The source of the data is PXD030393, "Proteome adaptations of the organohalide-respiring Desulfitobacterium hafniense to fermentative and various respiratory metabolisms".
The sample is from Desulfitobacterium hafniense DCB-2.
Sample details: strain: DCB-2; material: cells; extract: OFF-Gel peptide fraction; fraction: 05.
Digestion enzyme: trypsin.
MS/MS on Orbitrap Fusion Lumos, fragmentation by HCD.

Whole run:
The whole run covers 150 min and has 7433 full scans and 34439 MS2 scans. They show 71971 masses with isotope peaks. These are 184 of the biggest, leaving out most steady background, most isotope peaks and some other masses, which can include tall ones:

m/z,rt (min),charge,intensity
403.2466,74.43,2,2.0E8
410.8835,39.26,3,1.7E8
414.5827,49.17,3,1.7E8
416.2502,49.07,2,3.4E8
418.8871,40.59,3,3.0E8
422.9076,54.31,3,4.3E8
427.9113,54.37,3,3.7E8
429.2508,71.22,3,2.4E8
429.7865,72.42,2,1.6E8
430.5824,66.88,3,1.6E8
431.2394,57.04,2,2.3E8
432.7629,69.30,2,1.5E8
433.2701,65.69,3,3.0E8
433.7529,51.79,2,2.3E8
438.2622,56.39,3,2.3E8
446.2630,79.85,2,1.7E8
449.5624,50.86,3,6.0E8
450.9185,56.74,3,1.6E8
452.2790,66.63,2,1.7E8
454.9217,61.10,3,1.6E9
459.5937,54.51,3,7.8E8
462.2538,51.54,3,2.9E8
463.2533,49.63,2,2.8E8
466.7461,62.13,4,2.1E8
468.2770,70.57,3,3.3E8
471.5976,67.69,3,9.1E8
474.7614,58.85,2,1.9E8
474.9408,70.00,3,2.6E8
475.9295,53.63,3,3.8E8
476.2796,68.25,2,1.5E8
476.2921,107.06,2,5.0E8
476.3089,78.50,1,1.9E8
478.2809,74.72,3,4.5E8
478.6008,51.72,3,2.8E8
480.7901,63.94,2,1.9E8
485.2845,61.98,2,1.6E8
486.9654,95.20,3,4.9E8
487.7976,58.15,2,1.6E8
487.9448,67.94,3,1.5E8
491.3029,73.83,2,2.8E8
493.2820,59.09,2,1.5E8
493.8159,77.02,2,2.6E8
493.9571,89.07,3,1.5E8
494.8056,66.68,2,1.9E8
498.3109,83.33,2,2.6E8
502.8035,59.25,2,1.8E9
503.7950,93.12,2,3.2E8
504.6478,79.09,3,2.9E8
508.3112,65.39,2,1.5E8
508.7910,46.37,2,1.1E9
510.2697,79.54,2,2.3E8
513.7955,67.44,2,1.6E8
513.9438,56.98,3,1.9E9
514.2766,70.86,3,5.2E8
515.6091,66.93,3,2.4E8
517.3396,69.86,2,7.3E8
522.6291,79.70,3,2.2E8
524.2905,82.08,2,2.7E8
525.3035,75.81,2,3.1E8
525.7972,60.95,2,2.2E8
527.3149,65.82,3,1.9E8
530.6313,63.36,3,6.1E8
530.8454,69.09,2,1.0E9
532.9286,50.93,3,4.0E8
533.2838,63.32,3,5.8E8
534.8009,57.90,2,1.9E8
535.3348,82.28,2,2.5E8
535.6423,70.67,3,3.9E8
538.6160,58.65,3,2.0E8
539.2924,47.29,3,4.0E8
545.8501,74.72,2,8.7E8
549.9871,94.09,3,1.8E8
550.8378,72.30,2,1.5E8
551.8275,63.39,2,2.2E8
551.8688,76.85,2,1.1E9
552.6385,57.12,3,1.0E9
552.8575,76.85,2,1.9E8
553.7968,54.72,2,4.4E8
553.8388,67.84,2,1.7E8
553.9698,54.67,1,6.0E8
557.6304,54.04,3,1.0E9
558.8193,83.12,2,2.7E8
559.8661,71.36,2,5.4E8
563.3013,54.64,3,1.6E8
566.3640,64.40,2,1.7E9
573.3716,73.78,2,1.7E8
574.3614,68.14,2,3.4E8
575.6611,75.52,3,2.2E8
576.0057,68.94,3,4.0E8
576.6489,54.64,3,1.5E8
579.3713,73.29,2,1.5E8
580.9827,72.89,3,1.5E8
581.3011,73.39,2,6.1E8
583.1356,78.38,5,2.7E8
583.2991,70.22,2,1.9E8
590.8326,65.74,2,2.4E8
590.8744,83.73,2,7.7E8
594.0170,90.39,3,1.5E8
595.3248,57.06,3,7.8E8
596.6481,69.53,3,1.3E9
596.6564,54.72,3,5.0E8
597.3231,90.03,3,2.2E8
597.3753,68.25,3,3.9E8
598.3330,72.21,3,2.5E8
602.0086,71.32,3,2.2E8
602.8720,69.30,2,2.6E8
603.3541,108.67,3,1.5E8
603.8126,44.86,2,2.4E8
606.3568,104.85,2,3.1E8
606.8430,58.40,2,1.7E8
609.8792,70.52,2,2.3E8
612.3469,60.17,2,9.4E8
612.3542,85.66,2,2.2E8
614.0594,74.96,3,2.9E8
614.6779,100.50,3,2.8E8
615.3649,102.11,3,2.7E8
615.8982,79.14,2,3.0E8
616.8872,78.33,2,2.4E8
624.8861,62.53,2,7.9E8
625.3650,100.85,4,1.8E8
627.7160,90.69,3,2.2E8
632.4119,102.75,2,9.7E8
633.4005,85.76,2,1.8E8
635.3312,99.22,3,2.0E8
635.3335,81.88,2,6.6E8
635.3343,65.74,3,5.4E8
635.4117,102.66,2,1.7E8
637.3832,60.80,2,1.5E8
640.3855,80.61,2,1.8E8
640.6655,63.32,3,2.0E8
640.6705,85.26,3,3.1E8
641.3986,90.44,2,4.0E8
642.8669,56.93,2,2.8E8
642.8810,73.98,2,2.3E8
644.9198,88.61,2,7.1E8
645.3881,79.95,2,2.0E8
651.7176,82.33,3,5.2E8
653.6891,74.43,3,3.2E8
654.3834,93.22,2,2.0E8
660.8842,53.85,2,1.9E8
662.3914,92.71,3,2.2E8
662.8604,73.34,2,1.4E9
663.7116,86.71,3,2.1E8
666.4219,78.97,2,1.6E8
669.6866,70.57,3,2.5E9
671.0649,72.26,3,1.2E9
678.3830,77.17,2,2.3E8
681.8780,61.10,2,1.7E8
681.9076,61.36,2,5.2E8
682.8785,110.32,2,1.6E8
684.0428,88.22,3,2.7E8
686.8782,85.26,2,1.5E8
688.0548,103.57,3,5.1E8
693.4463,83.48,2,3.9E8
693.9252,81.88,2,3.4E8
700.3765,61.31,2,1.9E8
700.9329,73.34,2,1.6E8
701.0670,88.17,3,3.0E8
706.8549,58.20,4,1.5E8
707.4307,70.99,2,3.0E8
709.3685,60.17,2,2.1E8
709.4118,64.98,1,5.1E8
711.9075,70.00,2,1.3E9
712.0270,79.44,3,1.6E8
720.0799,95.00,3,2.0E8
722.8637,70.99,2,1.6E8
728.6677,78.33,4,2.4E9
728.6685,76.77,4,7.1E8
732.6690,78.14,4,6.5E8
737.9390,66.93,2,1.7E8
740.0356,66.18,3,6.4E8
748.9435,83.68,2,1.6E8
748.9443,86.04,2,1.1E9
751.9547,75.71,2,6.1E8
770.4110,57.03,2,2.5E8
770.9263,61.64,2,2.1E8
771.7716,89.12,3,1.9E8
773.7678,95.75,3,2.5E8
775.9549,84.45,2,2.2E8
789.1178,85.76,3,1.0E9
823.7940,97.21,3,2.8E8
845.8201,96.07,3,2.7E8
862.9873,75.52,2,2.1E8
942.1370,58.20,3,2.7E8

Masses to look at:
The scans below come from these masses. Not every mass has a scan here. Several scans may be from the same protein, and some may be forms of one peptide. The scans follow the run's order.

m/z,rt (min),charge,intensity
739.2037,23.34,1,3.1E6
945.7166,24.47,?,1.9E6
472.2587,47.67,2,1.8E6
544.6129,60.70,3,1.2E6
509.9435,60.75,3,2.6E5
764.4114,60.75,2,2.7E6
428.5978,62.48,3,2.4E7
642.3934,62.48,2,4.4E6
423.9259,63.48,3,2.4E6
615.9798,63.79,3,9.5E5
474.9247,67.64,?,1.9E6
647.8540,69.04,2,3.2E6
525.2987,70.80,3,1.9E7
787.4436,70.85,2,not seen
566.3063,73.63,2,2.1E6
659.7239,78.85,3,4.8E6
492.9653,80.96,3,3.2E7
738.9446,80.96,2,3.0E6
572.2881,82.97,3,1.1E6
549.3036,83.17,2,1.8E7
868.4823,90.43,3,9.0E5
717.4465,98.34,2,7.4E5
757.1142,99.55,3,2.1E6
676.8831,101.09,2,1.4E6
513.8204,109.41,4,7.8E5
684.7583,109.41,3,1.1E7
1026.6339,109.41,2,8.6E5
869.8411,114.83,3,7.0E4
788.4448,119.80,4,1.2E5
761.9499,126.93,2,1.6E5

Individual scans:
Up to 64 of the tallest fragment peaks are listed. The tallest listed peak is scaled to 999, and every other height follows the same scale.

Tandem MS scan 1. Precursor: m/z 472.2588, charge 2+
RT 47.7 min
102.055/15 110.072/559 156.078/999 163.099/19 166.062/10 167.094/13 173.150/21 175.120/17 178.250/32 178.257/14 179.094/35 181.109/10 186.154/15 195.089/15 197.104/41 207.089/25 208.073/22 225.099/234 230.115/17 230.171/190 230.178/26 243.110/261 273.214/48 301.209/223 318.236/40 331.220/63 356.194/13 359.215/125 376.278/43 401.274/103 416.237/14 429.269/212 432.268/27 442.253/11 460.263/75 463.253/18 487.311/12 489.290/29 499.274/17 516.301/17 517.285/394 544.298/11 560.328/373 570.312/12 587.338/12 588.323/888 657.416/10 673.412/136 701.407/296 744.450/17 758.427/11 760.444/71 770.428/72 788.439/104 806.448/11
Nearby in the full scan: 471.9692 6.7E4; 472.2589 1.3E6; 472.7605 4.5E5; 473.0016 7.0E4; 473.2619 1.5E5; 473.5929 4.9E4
Assignment: (+229.16)-ETGALSH
Certainty: 0.99
Source protein: Nitrate reductase (napA, B8G227)
Peak assignments: 102.055: immonium E; 110.072: immonium H; 156.078: y1; 225.099: y2-H2O; 230.115: int. TGA; 230.171: tag ion; 243.110: y2; 331.220: a1; 356.194: y3; 359.215: b1; 432.268: a2; 442.253: b2-H2O; 460.263: b2; 463.253: precursor-H2O++; 489.290: a3; 499.274: b3-H2O; 517.285: b3; 560.328: a4; 570.312: b4-H2O; 588.323: b4; 673.412: a5; 701.407: b5; 760.444: a6; 770.428: b6-H2O; 788.439: b6

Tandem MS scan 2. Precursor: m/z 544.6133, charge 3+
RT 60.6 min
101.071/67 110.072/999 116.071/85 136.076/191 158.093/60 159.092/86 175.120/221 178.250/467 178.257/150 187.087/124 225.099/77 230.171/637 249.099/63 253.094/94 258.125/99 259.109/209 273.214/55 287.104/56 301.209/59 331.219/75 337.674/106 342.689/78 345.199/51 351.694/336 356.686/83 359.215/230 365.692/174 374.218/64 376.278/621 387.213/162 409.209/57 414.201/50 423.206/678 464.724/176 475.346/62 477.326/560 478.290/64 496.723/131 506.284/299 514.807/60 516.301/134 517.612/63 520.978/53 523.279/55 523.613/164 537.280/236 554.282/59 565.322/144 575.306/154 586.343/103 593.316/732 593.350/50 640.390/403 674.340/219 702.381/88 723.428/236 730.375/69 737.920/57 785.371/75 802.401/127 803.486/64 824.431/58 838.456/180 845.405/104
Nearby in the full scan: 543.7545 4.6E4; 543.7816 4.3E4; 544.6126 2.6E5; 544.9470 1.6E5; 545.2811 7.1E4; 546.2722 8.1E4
Assignment: (+229.16)-EFSHDM(+15.99)YTK(+229.16)
Certainty: 0.99
Source protein: Uncharacterized protein (Dhaf_3204, B8G1H1)
Peak assignments: 110.072: immonium H; 136.076: immonium Y; 225.099: int. SH; 230.171: tag ion; 253.094: int. HD; 331.219: a1; 356.686: b4-H2O++; 359.215: b1; 365.692: b4++; 376.278: y1; 414.201: b5-H2O++; 423.206: b5++; 477.326: y2; 478.290: a2; 496.723: b6++; 506.284: b2; 523.279: precursor-CH4SO+++; 565.322: a3; 575.306: b3-H2O; 593.316: b3; 640.390: y3; 702.381: a4; 723.428: y4-CH4SO; 730.375: b4; 838.456: y5-CH4SO; 845.405: b5

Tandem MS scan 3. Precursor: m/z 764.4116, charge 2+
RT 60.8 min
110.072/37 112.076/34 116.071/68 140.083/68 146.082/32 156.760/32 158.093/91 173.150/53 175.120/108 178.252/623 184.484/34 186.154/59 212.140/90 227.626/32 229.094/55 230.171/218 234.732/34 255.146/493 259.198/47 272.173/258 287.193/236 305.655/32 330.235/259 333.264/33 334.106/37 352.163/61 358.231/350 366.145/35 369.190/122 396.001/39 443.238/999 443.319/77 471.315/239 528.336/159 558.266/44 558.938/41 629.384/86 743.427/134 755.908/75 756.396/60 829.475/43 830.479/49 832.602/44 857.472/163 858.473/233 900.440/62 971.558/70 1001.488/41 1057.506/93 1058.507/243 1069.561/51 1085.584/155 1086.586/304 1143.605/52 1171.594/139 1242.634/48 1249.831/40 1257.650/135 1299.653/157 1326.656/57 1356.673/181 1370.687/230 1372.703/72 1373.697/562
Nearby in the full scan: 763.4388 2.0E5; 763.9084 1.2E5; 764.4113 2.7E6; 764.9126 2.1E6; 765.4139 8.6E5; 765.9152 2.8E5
Assignment: (+229.16)-GAIGTNNIDGNPR
Certainty: 0.99
Source protein: Nitrate reductase (napA, B8G227)
Peak assignments: 158.093: y1-NH3; 175.120: y1; 229.094: int. NN; 230.171: tag ion; 255.146: y2-NH3; 259.198: a1; 272.173: y2; 287.193: b1; 330.235: a2; 358.231: b2; 369.190: y3-NH3; 443.238: y4; 443.319: a3; 471.315: b3; 528.336: b4; 558.266: y5; 629.384: b5; 743.427: b6; 829.475: a7; 857.472: b7; 1057.506: y10; 1085.584: b9

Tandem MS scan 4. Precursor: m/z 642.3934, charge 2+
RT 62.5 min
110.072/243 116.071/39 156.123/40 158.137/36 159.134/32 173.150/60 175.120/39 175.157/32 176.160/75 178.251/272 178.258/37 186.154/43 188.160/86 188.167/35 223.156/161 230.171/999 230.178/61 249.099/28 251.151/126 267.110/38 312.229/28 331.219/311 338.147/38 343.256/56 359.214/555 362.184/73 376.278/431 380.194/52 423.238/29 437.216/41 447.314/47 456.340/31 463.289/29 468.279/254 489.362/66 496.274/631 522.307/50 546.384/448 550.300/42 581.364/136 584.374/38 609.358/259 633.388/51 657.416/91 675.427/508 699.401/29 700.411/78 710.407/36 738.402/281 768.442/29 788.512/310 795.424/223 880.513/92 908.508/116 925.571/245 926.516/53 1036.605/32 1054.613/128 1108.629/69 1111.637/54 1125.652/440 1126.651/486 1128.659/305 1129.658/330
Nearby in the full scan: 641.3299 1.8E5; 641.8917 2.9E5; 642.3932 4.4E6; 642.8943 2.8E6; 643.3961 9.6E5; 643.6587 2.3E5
Assignment: (+229.16)-EHIEGIK(+229.16)
Certainty: 0.99
Source protein: Signal transduction histidine kinase regulating citrate/malate metabolism (Dhaf_2424, B8FU38)
Peak assignments: 110.072: immonium H; 223.156: int. HI-CO; 230.171: tag ion; 251.151: int. HI; 331.219: a1; 359.214: b1; 362.184: int. HIE-H2O; 376.278: y1; 380.194: int. HIE; 437.216: int. HIEG; 463.289: y6++; 468.279: a2; 489.362: y2; 496.274: b2; 546.384: y3; 581.364: a3; 609.358: b3; 633.388: precursor-H2O++; 657.416: y4-H2O; 675.427: y4; 710.407: a4; 738.402: b4; 788.512: y5; 795.424: b5; 880.513: a6; 908.508: b6; 925.571: y6

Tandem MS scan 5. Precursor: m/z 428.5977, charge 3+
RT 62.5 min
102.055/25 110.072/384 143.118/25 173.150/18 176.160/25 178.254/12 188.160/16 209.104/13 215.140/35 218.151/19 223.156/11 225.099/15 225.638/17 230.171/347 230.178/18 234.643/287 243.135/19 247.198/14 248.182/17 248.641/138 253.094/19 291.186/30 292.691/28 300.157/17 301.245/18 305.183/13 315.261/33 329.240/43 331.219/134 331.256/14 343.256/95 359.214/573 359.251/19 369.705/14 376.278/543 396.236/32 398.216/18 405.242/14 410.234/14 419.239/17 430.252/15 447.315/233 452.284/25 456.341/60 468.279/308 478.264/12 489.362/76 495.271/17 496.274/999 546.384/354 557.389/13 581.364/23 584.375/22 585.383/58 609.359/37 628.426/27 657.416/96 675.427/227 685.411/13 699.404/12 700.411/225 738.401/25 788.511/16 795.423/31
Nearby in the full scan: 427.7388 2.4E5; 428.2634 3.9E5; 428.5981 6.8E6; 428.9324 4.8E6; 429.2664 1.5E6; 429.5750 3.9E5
The same neutral mass as scan 4, in a different charge state and at about the same time. Recurring here: that scan's b3, b4, b5, y1, y2, y3, y4 and y5.
Assignment: (+229.16)-EHIEGIK(+229.16)
Certainty: 0.99
Source protein: Signal transduction histidine kinase regulating citrate/malate metabolism (Dhaf_2424, B8FU38)
Peak assignments: 102.055: immonium E; 110.072: immonium H; 215.140: int. IE-CO; 230.171: tag ion; 243.135: int. IE; 248.641: b2++; 300.157: int. IEG; 305.183: b3++; 331.219: a1; 359.214: b1; 359.251: y1-NH3; 369.705: b4++; 376.278: y1; 398.216: b5++; 468.279: a2; 478.264: b2-H2O; 489.362: y2; 496.274: b2; 546.384: y3; 581.364: a3; 609.359: b3; 657.416: y4-H2O; 675.427: y4; 738.401: b4; 788.511: y5; 795.423: b5

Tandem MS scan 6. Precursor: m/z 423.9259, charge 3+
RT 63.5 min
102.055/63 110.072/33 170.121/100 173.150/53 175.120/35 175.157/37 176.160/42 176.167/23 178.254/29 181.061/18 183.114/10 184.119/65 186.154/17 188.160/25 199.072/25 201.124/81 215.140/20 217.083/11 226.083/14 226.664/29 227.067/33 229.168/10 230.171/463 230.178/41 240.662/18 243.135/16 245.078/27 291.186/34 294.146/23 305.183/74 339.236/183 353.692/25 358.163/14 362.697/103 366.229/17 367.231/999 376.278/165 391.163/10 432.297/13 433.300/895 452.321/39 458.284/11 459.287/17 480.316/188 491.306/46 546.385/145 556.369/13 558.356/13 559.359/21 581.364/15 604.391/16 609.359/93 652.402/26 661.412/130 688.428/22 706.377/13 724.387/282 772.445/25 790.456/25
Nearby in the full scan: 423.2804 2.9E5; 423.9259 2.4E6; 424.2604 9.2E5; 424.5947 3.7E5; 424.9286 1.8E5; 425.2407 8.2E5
Assignment: (+229.16)-HIEN(+0.98)IGK(+229.16)
Certainty: 0.99
Source protein: Formate--tetrahydrofolate ligase 1 (fhs1, Q251P8)
Peak assignments: 102.055: immonium E; 110.072: immonium H; 184.119: b1++; 215.140: int. IE-CO; 217.083: int. EN(+0.98)-CO; 227.067: int. EN(+0.98)-H2O; 230.171: tag ion; 240.662: b2++; 243.135: int. IE; 245.078: int. EN(+0.98); 305.183: b3++; 339.236: a1; 353.692: b4-H2O++; 358.163: int. IEN(+0.98); 362.697: b4++; 367.231: b1; 376.278: y1; 433.300: y2; 452.321: a2; 480.316: b2; 546.385: y3; 581.364: a3; 609.359: b3; 661.412: y4; 706.377: b4-H2O; 724.387: b4; 772.445: y5-H2O; 790.456: y5

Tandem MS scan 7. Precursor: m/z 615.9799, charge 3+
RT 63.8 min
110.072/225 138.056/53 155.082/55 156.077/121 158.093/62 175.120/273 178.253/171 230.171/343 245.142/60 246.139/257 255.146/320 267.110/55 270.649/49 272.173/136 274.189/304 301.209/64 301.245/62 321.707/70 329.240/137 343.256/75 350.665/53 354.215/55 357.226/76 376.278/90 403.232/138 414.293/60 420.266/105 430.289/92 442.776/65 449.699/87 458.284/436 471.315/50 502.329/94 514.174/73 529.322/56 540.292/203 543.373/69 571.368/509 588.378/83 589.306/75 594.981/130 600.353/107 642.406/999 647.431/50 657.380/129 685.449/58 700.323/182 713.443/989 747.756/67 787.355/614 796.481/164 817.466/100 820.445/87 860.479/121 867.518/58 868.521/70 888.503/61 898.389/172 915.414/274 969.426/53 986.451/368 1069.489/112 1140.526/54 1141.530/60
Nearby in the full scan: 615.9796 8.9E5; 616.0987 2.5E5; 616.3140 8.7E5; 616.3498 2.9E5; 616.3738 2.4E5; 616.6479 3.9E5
Assignment: (+229.16)-VQ(+0.98)LAAM(+15.99)AQSC(+57.02)HEVR
Certainty: 0.99
Source protein: Adenosylhomocysteinase (ahcY, B8G010)
Peak assignments: 110.072: immonium H; 158.093: y1-NH3; 175.120: y1; 230.171: tag ion; 267.110: int. HE; 270.649: y4++; 274.189: y2; 301.245: a1; 329.240: b1; 350.665: y5++; 403.232: y3; 430.289: a2; 449.699: y7-NH3++; 458.284: b2; 514.174: int. SC(+57.02)HE; 540.292: y4; 543.373: a3; 571.368: b3; 642.406: b4; 685.449: a5; 700.323: y5; 713.443: b5; 787.355: y6; 796.481: b6-CH4SO; 860.479: b6; 867.518: b7-CH4SO; 898.389: y7-NH3; 915.414: y7; 969.426: y8-NH3; 986.451: y8; 1069.489: y9-CH4SO; 1140.526: y10-CH4SO; 1141.530: y10-CH4SO 13C

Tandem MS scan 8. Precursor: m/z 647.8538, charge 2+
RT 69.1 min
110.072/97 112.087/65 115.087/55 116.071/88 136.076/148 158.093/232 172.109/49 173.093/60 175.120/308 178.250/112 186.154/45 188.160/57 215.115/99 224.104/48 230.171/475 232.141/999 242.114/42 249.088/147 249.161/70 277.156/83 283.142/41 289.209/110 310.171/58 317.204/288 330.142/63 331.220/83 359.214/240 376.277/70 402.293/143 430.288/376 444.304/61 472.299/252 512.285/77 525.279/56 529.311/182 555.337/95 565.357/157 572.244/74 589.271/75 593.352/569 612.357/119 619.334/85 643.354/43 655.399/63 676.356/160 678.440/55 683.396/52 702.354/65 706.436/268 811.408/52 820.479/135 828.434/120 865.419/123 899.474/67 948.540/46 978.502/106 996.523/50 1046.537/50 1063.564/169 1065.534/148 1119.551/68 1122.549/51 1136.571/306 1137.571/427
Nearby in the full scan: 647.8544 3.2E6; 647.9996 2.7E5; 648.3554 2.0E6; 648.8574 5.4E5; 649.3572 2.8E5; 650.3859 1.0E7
Assignment: (+229.16)-SLYLNQDGR
Certainty: 0.99
Source protein: GerMN domain-containing protein (Dhaf_0896, B8FY72)
Peak assignments: 112.087: immonium R-NH3; 136.076: immonium Y; 158.093: y1-NH3; 175.120: y1; 215.115: y2-NH3; 230.171: tag ion; 232.141: y2; 249.161: int. LY-CO; 277.156: int. LY; 289.209: a1; 317.204: b1; 330.142: y3-NH3; 402.293: a2; 430.288: b2; 565.357: a3; 572.244: y5-NH3; 589.271: y5; 593.352: b3; 678.440: a4; 702.354: y6; 706.436: b4; 820.479: b5; 865.419: y7; 948.540: b6; 978.502: y8; 1046.537: b7-NH3; 1063.564: b7

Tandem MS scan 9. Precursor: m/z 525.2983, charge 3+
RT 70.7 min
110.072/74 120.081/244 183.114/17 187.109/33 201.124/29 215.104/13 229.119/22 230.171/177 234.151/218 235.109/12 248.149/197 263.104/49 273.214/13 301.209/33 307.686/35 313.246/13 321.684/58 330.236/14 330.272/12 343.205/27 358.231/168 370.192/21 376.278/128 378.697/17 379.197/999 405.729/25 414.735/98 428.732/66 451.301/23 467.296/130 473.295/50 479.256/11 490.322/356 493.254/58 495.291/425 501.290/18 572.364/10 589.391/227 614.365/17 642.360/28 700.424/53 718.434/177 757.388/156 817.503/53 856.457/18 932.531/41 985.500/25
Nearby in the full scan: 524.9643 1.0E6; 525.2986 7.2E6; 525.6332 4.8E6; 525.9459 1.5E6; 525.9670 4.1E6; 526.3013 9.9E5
Assignment: (+229.16)-AGHFDVEVNK(+229.16)
Certainty: 0.99
Source protein: Adenosylhomocysteinase (ahcY, B8G010)
Peak assignments: 110.072: immonium H; 120.081: immonium F; 187.109: int. DV-CO; 201.124: int. VE-CO; 215.104: int. DV; 229.119: int. VE; 230.171: tag ion; 235.109: int. FD-CO; 248.149: b3++; 263.104: int. FD; 273.214: a1; 301.209: b1; 321.684: b4++; 330.236: a2; 358.231: b2; 370.192: b5-H2O++; 376.278: y1; 379.197: b5++; 428.732: b6++; 467.296: a3; 473.295: y2-NH3; 490.322: y2; 493.254: b7++; 495.291: b3; 572.364: y3-NH3; 589.391: y3; 614.365: a4; 642.360: b4; 700.424: y4-H2O; 718.434: y4; 757.388: b5; 817.503: y5; 856.457: b6; 932.531: y6; 985.500: b7

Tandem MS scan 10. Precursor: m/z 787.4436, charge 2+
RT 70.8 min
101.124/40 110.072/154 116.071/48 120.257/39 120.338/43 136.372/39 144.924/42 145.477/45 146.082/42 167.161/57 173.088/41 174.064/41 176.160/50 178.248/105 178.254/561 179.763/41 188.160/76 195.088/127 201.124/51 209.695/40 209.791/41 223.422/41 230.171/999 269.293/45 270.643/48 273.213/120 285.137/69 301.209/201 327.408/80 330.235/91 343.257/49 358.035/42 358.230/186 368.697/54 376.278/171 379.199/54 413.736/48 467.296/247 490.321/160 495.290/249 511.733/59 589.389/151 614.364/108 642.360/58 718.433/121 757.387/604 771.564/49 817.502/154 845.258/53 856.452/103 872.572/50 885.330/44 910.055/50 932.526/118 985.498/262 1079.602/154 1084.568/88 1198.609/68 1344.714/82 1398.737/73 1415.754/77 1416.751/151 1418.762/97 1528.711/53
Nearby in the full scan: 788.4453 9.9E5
The same neutral mass as scan 9, at another charge and at about the same time. Shared peaks include scan 9's b6, b7, y1, y2, y3, y4, y5 and y6.
Assignment: (+229.16)-AGHFDVEVNK(+229.16)
Certainty: 0.99
Source protein: Adenosylhomocysteinase (ahcY, B8G010)
Peak assignments: 110.072: immonium H; 195.088: int. GH; 230.171: tag ion; 273.213: a1; 285.137: int. HF; 301.209: b1; 330.235: a2; 358.230: b2; 376.278: y1; 379.199: b5++; 467.296: a3; 490.321: y2; 495.290: b3; 589.389: y3; 614.364: a4; 642.360: b4; 718.433: y4; 757.387: b5; 817.502: y5; 856.452: b6; 932.526: y6; 985.498: b7; 1079.602: y7; 1084.568: b8; 1198.609: b9

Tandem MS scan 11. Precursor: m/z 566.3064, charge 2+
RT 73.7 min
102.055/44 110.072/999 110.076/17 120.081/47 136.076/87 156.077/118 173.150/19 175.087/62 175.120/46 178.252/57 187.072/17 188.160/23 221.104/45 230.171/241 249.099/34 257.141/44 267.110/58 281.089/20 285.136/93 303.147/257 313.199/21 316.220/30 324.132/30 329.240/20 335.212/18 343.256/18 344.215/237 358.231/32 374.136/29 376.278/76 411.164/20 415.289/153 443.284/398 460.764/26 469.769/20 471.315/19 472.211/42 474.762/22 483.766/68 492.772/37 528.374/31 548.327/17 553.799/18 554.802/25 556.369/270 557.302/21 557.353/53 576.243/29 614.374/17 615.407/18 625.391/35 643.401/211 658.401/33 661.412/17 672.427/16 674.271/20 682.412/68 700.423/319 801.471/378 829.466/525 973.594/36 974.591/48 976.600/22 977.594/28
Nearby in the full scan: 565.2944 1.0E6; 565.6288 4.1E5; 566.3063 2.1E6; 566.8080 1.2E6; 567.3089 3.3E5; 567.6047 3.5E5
Assignment: (+229.16)-NVISGEHF
Certainty: 0.99
Source protein: Adenosylhomocysteinase (ahcY, B8G010)
Peak assignments: 102.055: immonium E; 110.072: immonium H; 120.081: immonium F; 187.072: int. GE; 230.171: tag ion; 249.099: int. EH-H2O; 267.110: int. EH; 285.136: y2-H2O; 303.147: y2; 316.220: a1; 324.132: int. GEH; 344.215: b1; 411.164: int. SGEH; 415.289: a2; 443.284: b2; 474.762: b7-H2O++; 483.766: b7++; 528.374: a3; 556.369: b3; 557.302: precursor-H2O++; 576.243: y5; 615.407: a4; 625.391: b4-H2O; 643.401: b4; 672.427: a5; 682.412: b5-H2O; 700.423: b5; 801.471: a6; 829.466: b6

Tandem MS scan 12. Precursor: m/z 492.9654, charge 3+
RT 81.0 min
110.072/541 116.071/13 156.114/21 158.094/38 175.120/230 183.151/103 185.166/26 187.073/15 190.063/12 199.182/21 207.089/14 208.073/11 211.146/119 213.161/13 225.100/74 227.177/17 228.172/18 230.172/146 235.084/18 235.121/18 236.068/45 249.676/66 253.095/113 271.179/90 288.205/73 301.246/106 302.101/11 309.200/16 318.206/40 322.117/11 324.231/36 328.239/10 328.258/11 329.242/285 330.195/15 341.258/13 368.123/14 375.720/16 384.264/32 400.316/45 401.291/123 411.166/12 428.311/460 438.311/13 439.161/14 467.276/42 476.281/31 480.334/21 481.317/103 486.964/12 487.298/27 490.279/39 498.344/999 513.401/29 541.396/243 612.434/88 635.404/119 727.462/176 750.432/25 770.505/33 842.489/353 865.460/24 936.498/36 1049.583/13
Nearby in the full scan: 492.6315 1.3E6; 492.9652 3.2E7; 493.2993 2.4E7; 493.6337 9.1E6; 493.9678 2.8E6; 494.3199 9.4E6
Assignment: (+229.16)-VVIADDHPLLR
Certainty: 0.99
Source protein: Stage 0 sporulation protein A homolog (Dhaf_2789, B8FX94)
Peak assignments: 110.072: immonium H; 158.094: y1-NH3; 175.120: y1; 183.151: int. PL-CO; 185.166: int. VI-CO; 187.073: int. AD; 199.182: int. LL-CO; 211.146: int. PL; 213.161: int. VI; 225.100: int. DH-CO; 227.177: int. LL; 230.172: tag ion; 235.121: int. HP; 249.676: y4++; 253.095: int. DH; 271.179: y2-NH3; 288.205: y2; 301.246: a1; 302.101: int. ADD; 318.206: y5++; 324.231: int. PLL; 329.242: b1; 368.123: int. DDH; 375.720: y6++; 384.264: y3-NH3; 400.316: a2; 401.291: y3; 428.311: b2; 439.161: int. ADDH; 480.334: y4-H2O; 481.317: y4-NH3; 486.964: precursor-H2O+++; 490.279: b7++; 498.344: y4; 513.401: a3; 541.396: b3; 612.434: b4; 635.404: y5; 727.462: b5; 750.432: y6; 842.489: b6; 865.460: y7; 936.498: y8; 1049.583: y9

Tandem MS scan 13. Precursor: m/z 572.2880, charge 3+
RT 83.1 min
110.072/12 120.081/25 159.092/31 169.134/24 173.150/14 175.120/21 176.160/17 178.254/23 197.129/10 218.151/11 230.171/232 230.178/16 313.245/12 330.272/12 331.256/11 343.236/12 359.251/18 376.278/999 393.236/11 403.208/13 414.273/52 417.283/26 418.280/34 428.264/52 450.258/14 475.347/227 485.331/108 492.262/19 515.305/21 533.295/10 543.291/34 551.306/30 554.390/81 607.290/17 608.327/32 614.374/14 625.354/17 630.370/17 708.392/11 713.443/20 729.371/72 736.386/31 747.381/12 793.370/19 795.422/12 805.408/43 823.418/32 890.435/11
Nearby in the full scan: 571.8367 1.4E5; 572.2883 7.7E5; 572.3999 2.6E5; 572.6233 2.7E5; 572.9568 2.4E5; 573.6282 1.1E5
Assignment: (+229.16)-YGTGQSVWDGIM(+15.99)R
Certainty: 0.90
Source protein: Adenosylhomocysteinase (ahcY, B8G010)
Peak assignments: 159.092: immonium W; 175.120: y1; 230.171: tag ion; 393.236: b1; 428.264: y4-CH4SO; 450.258: b2; 492.262: y4; 533.295: b3-H2O; 543.291: y5-CH4SO; 551.306: b3; 607.290: y5; 608.327: b4; 708.392: a5; 729.371: y6-CH4SO; 736.386: b5; 793.370: y6; 795.422: a6; 805.408: b6-H2O; 823.418: b6

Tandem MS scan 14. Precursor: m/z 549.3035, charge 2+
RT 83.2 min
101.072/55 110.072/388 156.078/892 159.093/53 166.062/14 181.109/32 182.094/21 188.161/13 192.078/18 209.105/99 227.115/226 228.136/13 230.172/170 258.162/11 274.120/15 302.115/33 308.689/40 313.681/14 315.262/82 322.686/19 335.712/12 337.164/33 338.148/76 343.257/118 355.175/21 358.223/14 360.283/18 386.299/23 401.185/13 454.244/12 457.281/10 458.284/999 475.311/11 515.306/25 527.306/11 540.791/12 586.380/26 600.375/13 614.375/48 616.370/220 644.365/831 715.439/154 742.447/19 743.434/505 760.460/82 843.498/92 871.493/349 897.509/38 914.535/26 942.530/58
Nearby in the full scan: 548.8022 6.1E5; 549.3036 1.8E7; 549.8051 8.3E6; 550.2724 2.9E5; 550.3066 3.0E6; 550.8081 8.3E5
Assignment: (+229.16)-IDWVQAH
Certainty: 0.99
Source protein: Adenosylhomocysteinase (ahcY, B8G010)
Peak assignments: 101.072: immonium Q; 110.072: immonium H; 156.078: y1; 159.093: immonium W; 209.105: y2-H2O; 227.115: y2; 228.136: int. VQ; 230.172: tag ion; 274.120: int. DW-CO; 302.115: int. DW; 315.262: a1; 337.164: y3-H2O; 338.148: y3-NH3; 343.257: b1; 355.175: y3; 401.185: int. DWV; 454.244: y4; 458.284: b2; 540.791: precursor-NH3++; 616.370: a3; 644.365: b3; 715.439: a4; 743.434: b4; 843.498: a5; 871.493: b5; 914.535: a6; 942.530: b6

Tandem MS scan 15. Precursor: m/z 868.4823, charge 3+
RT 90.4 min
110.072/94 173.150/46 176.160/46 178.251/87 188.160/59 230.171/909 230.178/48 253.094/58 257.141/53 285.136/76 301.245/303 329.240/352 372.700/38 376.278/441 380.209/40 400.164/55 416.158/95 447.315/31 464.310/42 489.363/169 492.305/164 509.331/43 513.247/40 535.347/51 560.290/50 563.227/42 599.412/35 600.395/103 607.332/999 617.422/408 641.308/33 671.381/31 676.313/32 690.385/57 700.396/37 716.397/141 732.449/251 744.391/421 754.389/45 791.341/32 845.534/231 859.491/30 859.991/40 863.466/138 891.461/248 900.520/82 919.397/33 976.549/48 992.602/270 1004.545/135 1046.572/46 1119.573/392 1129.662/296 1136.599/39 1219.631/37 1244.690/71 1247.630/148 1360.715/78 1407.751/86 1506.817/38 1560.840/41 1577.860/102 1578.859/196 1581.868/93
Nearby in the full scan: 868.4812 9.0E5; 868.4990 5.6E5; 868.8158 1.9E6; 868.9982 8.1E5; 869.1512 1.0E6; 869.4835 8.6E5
Assignment: (+229.16)-K(+229.16)YEELGYGQLPIC(+57.02)M(+15.99)AK(+229.16)
Certainty: 0.90
Source protein: Formate--tetrahydrofolate ligase 1 (fhs1, Q251P8)
Peak assignments: 230.171: tag ion; 376.278: y1; 447.315: y2; 671.381: b7++; 690.385: y4-CH4SO; 754.389: y4; 859.991: b11-H2O++; 900.520: y6-CH4SO
Looks chimeric with: (+229.16)-VYDHFIDQIK(+229.16) [z=2] - 489.363: y2; 492.305: b2; 607.332: b3; 617.422: y3; 732.449: y4; 744.391: b4; 845.534: y5; 891.461: b5; 992.602: y6; 1004.545: b6; 1119.573: b7; 1129.662: y7; 1244.690: y8; 1247.630: b8; 1360.715: b9; 1407.751: y9

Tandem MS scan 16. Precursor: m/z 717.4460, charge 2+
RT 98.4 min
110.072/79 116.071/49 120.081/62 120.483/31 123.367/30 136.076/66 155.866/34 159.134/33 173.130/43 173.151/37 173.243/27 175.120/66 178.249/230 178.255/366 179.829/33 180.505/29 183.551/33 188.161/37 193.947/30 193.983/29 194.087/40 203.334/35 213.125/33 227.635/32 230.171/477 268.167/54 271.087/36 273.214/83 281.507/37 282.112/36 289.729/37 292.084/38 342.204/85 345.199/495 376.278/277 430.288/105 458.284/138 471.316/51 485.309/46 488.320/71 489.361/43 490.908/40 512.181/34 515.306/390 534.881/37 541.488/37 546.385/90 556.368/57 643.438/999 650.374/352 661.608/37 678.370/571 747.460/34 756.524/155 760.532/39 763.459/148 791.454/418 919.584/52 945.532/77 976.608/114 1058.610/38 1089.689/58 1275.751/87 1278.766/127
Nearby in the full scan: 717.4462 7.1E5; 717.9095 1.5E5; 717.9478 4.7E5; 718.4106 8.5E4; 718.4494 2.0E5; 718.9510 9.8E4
Assignment: (+229.16)-DIGYLPGLK(+229.16)
Certainty: 0.99
Source protein: PhoH family protein (Dhaf_3602, B8FQT2)
Peak assignments: 136.076: immonium Y; 230.171: tag ion; 268.167: int. LPG; 345.199: b1; 376.278: y1; 430.288: a2; 458.284: b2; 489.361: y2; 515.306: b3; 546.385: y3; 643.438: y4; 650.374: a4; 678.370: b4; 756.524: y5; 763.459: a5; 791.454: b5; 919.584: y6; 945.532: b7; 976.608: y7; 1058.610: b8; 1089.689: y8

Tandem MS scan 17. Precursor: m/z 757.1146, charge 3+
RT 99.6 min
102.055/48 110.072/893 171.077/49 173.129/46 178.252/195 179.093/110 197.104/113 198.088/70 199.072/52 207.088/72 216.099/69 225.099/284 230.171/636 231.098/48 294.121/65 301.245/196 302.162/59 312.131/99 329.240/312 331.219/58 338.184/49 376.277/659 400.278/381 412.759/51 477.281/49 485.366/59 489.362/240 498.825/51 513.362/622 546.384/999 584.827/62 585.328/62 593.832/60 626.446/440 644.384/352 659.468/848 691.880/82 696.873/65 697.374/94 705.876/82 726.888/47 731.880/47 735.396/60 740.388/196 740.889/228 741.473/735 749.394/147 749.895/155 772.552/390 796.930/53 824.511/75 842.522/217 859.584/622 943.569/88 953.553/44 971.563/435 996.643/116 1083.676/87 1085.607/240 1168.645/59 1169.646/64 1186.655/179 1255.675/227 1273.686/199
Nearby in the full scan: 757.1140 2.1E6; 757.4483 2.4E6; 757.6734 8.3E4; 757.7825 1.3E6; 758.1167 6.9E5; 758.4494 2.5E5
Assignment: (+229.16)-VALIDTENTSHSILGIK(+229.16)
Certainty: 0.99
Source protein: Uncharacterized protein (Dhaf_3204, B8G1H1)
Peak assignments: 102.055: immonium E; 110.072: immonium H; 197.104: int. SH-CO; 198.088: int. NT-H2O; 207.088: int. SH-H2O; 216.099: int. NT; 225.099: int. SH; 230.171: tag ion; 231.098: int. TE; 294.121: int. SHS-H2O; 301.245: a1; 312.131: int. SHS; 329.240: b1; 338.184: int. HSI; 376.277: y1; 400.278: b2; 485.366: a3; 489.362: y2; 498.825: y7++; 513.362: b3; 546.384: y3; 626.446: b4; 659.468: y4; 696.873: b11-H2O++; 697.374: b11-H2O++ 13C; 705.876: b11++; 740.388: b12-H2O++; 740.889: b12-H2O++ 13C; 741.473: b5; 749.394: b12++; 749.895: b12++ 13C; 772.552: y5; 796.930: b13-H2O++; 824.511: b6-H2O; 842.522: b6; 859.584: y6; 943.569: a7; 953.553: b7-H2O; 971.563: b7; 996.643: y7; 1083.676: y8; 1085.607: b8; 1168.645: b9-H2O; 1169.646: b9-H2O 13C; 1186.655: b9; 1255.675: b10-H2O; 1273.686: b10

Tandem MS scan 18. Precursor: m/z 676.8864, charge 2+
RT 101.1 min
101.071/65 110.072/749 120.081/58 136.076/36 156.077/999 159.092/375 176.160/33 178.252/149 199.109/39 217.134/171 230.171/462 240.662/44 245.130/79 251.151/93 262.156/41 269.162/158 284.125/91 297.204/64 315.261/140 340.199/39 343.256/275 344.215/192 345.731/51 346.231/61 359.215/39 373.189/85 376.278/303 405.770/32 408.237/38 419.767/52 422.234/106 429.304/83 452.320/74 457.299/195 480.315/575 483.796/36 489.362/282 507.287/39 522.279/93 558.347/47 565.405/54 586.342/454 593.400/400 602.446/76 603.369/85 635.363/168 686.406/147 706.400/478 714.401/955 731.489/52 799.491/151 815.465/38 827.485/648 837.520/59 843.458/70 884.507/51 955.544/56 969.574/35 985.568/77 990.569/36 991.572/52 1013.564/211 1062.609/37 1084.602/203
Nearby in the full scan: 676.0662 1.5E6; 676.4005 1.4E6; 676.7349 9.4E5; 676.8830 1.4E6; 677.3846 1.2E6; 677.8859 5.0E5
Assignment: (+229.16)-NIEQIWALH
Certainty: 0.99
Source protein: PhoH family protein (Dhaf_3602, B8FQT2)
Peak assignments: 101.071: immonium Q; 110.072: immonium H; 156.077: y1; 159.092: immonium W; 230.171: tag ion; 251.151: y2-H2O; 269.162: y2; 340.199: y3; 344.215: b1; 429.304: a2; 457.299: b2; 558.347: a3; 586.342: b3; 686.406: a4; 714.401: b4; 799.491: a5; 827.485: b5; 985.568: a6; 1013.564: b6; 1084.602: b7

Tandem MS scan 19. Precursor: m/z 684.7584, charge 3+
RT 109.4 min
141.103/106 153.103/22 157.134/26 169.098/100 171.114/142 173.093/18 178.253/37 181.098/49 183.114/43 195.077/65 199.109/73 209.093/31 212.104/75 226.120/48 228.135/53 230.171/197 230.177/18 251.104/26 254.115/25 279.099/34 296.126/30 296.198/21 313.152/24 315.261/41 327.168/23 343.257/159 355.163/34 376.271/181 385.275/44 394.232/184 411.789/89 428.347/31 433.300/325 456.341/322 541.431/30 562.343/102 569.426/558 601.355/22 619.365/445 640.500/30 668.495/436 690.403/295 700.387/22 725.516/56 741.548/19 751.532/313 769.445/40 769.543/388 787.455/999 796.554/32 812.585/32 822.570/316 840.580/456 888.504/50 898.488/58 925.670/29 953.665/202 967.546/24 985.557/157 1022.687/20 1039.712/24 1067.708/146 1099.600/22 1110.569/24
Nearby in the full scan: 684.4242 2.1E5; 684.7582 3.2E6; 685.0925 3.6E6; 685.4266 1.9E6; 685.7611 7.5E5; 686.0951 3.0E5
Assignment: (+229.16)-LILVTAINPTPAGEGK(+229.16)
Certainty: 0.99
Source protein: Formate--tetrahydrofolate ligase 1 (fhs1, Q251P8) (or a close relative)
Peak assignments: 141.103: int. PA-CO; 169.098: int. PA; 171.114: int. PT-CO; 173.093: int. TA; 181.098: int. PT-H2O; 199.109: int. PT; 212.104: int. NP; 226.120: int. PAG; 228.135: int. IN; 230.171: tag ion; 313.152: int. NPT; 315.261: a1; 327.168: int. TPAG; 343.257: b1; 355.163: int. PAGE; 394.232: y6++; 428.347: a2; 433.300: y2; 456.341: b2; 541.431: a3; 562.343: y3; 569.426: b3; 601.355: y4-H2O; 619.365: y4; 640.500: a4; 668.495: b4; 690.403: y5; 741.548: a5; 751.532: b5-H2O; 769.445: y6-H2O; 769.543: b5; 787.455: y6; 812.585: a6; 822.570: b6-H2O; 840.580: b6; 888.504: y7; 925.670: a7; 953.665: b7; 967.546: y8-H2O; 985.557: y8; 1039.712: a8; 1067.708: b8; 1099.600: y9

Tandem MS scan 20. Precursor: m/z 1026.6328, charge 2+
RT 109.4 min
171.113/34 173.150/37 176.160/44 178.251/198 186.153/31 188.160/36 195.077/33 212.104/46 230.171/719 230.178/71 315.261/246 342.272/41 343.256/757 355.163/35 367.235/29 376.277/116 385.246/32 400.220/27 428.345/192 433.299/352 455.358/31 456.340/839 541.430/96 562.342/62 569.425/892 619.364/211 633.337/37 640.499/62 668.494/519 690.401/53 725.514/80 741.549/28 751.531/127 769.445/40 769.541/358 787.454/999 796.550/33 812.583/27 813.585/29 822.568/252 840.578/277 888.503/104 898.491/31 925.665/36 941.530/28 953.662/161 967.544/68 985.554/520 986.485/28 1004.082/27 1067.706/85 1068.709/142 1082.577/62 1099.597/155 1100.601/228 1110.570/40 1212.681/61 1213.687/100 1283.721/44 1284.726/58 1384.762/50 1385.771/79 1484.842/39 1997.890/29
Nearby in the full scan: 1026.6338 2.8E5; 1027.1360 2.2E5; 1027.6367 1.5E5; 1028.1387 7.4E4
Same neutral mass as scan 19, at another charge and at about the same time. Shared peaks include that scan's y2, y3, y4, y5, y6, y7, y8 and y9.
Assignment: (+229.16)-LILVTAINPTPAGEGK(+229.16)
Certainty: 0.99
Source protein: Formate--tetrahydrofolate ligase 1 (fhs1, Q251P8) (or a close relative)
Peak assignments: 212.104: int. NP; 230.171: tag ion; 315.261: a1; 343.256: b1; 355.163: int. PAGE; 376.277: y1; 385.246: int. LVTA; 400.220: int. TAIN; 428.345: a2; 433.299: y2; 456.340: b2; 541.430: a3; 562.342: y3; 569.425: b3; 619.364: y4; 640.499: a4; 668.494: b4; 690.401: y5; 741.549: a5; 751.531: b5-H2O; 769.445: y6-H2O; 769.541: b5; 787.454: y6; 812.583: a6; 822.568: b6-H2O; 840.578: b6; 888.503: y7; 925.665: a7; 953.662: b7; 967.544: y8-H2O; 985.554: y8; 1067.706: b8; 1082.577: y9-NH3; 1099.597: y9; 1212.681: y10; 1283.721: y11; 1284.726: y11 13C; 1384.762: y12; 1385.771: y12 13C

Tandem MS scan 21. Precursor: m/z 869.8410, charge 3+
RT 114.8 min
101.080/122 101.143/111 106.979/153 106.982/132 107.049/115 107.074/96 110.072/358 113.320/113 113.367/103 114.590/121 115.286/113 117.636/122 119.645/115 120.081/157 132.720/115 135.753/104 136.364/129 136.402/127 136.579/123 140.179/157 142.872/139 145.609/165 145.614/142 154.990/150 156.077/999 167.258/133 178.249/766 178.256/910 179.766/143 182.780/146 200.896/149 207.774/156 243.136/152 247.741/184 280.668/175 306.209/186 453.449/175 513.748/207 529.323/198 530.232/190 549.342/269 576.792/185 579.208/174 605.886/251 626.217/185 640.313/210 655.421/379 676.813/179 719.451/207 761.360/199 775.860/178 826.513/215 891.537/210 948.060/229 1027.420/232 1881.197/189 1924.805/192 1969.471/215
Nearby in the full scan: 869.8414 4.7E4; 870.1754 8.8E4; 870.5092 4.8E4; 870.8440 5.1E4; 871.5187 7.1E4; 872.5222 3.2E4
Assignment: (+229.16)-DAIK(+229.16)PNLVQTLENTPVFIH
Certainty: 0.80
Source protein: Formate--tetrahydrofolate ligase 1 (fhs1, Q251P8), if the peptide is right
Peak assignments: 110.072: immonium H; 120.081: immonium F; 156.077: y1; 529.323: b3; 549.342: b6++; 605.886: b7++; 655.421: b8++; 719.451: b9++; 826.513: b11++; 948.060: b13++

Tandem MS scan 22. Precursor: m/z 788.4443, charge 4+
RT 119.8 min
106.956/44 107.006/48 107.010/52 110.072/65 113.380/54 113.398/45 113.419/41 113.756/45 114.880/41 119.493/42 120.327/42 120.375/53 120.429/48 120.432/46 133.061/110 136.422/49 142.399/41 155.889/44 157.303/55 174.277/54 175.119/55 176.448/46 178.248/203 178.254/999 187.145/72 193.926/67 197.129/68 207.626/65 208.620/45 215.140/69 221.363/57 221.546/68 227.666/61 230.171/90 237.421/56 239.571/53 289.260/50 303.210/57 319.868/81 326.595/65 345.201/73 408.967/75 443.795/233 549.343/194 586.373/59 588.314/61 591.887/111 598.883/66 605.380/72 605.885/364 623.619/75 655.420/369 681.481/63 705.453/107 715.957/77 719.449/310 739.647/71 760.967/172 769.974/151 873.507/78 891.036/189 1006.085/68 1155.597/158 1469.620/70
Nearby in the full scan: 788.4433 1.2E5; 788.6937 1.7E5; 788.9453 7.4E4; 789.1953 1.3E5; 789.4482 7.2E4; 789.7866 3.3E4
Assignment: (+229.16)-DAIK(+229.16)PNLVQTLENTPVFIHGGPFAN
Certainty: 0.90
Source protein: Formate--tetrahydrofolate ligase 1 (fhs1, Q251P8)
Peak assignments: 110.072: immonium H; 133.061: y1; 230.171: tag ion; 345.201: b1; 443.795: b4++; 549.343: b6++; 605.885: b7++; 655.420: b8++; 719.449: b9++; 760.967: b10-H2O++; 769.974: b10++; 891.036: b12++; 1155.597: y11

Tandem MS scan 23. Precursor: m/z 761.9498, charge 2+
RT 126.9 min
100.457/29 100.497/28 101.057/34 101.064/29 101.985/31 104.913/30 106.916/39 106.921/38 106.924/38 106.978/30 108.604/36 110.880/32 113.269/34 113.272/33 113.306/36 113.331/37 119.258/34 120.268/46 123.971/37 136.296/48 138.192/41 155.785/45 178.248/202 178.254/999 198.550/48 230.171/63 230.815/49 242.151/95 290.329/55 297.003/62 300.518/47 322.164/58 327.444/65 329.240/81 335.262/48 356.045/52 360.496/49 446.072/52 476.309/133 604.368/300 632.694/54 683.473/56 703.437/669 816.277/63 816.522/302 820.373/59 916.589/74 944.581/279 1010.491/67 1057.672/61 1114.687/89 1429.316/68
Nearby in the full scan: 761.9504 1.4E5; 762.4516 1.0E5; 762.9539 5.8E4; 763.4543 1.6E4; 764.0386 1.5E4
Assignment: (+229.16)-VFQVLQLGVAGY
Certainty: 0.99
Source protein: Stage 0 sporulation protein A homolog (Dhaf_2789, B8FX94)
Peak assignments: 230.171: tag ion; 329.240: b1; 476.309: b2; 604.368: b3; 703.437: b4; 816.522: b5; 916.589: a6; 944.581: b6; 1057.672: b7; 1114.687: b8

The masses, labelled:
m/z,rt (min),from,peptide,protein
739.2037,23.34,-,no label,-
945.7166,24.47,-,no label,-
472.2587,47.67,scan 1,(+229.16)-ETGALSH,napA
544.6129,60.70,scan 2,(+229.16)-EFSHDM(+15.99)YTK(+229.16),Uncharacterized protein (B8G1H1)
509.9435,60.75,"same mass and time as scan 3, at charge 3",(+229.16)-GAIGTNNIDGNPR,napA
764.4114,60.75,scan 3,(+229.16)-GAIGTNNIDGNPR,napA
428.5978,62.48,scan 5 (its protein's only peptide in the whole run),(+229.16)-EHIEGIK(+229.16),Signal transduction histidine kinase regulating citrate/malate metabolism (B8FU38) (rests on one peptide)
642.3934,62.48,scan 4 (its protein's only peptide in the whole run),(+229.16)-EHIEGIK(+229.16),Signal transduction histidine kinase regulating citrate/malate metabolism (B8FU38) (rests on one peptide)
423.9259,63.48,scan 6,(+229.16)-HIEN(+0.98)IGK(+229.16),fhs1
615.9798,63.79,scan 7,(+229.16)-VQ(+0.98)LAAM(+15.99)AQSC(+57.02)HEVR,ahcY
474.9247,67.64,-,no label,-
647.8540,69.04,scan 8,(+229.16)-SLYLNQDGR,GerMN domain-containing protein (B8FY72)
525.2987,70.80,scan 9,(+229.16)-AGHFDVEVNK(+229.16),ahcY
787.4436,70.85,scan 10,(+229.16)-AGHFDVEVNK(+229.16),ahcY
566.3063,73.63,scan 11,(+229.16)-NVISGEHF,ahcY
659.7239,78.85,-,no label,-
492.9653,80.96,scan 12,(+229.16)-VVIADDHPLLR,Stage 0 sporulation protein A homolog (B8FX94)
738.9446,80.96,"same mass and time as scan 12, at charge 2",(+229.16)-VVIADDHPLLR,Stage 0 sporulation protein A homolog (B8FX94)
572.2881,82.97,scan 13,(+229.16)-YGTGQSVWDGIM(+15.99)R,ahcY
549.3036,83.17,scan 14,(+229.16)-IDWVQAH,ahcY
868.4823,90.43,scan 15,(+229.16)-K(+229.16)YEELGYGQLPIC(+57.02)M(+15.99)AK(+229.16),fhs1
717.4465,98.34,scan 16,(+229.16)-DIGYLPGLK(+229.16),PhoH family protein (B8FQT2)
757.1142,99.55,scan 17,(+229.16)-VALIDTENTSHSILGIK(+229.16),Uncharacterized protein (B8G1H1)
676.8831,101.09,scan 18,(+229.16)-NIEQIWALH,PhoH family protein (B8FQT2)
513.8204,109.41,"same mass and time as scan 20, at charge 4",(+229.16)-LILVTAINPTPAGEGK(+229.16),fhs1 (or a close relative)
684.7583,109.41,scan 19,(+229.16)-LILVTAINPTPAGEGK(+229.16),fhs1 (or a close relative)
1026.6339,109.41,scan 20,(+229.16)-LILVTAINPTPAGEGK(+229.16),fhs1 (or a close relative)
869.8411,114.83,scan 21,(+229.16)-DAIK(+229.16)PNLVQTLENTPVFIH (uncertain),"fhs1, if the peptide is right"
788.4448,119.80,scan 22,(+229.16)-DAIK(+229.16)PNLVQTLENTPVFIHGGPFAN,fhs1
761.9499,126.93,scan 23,(+229.16)-VFQVLQLGVAGY,Stage 0 sporulation protein A homolog (B8FX94)

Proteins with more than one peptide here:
- Scans 1 and 3: 2 peptides of Nitrate reductase (napA, B8G227). These scans cover residues 167-179 and 396-402 of its 758 residues.
- Scans 2 and 17: 2 peptides of Uncharacterized protein (Dhaf_3204, B8G1H1). These scans cover residues 104-120 and 139-147 of its 177 residues.
- Scans 6, 15, 19, 20 and 22: 4 peptides of Formate--tetrahydrofolate ligase 1 (fhs1, Q251P8). These scans cover residues 56-71, 250-274, 363-369 and 473-488 of its 556 residues. 1 of the peptides could also come from a close relative. Scan 21 may belong here too.
- Scans 7, 9, 10, 11, 13 and 14: 5 peptides of Adenosylhomocysteinase (ahcY, B8G010). These scans cover residues 30-36, 198-210, 285-292 and 304-327 of its 428 residues.
- Scans 12 and 23: 2 peptides of Stage 0 sporulation protein A homolog (Dhaf_2789, B8FX94). These scans cover residues 4-14 and 90-101 of its 212 residues.
- Scans 16 and 18: 2 peptides of PhoH family protein (Dhaf_3602, B8FQT2). These scans cover residues 225-233 and 286-294 of its 441 residues.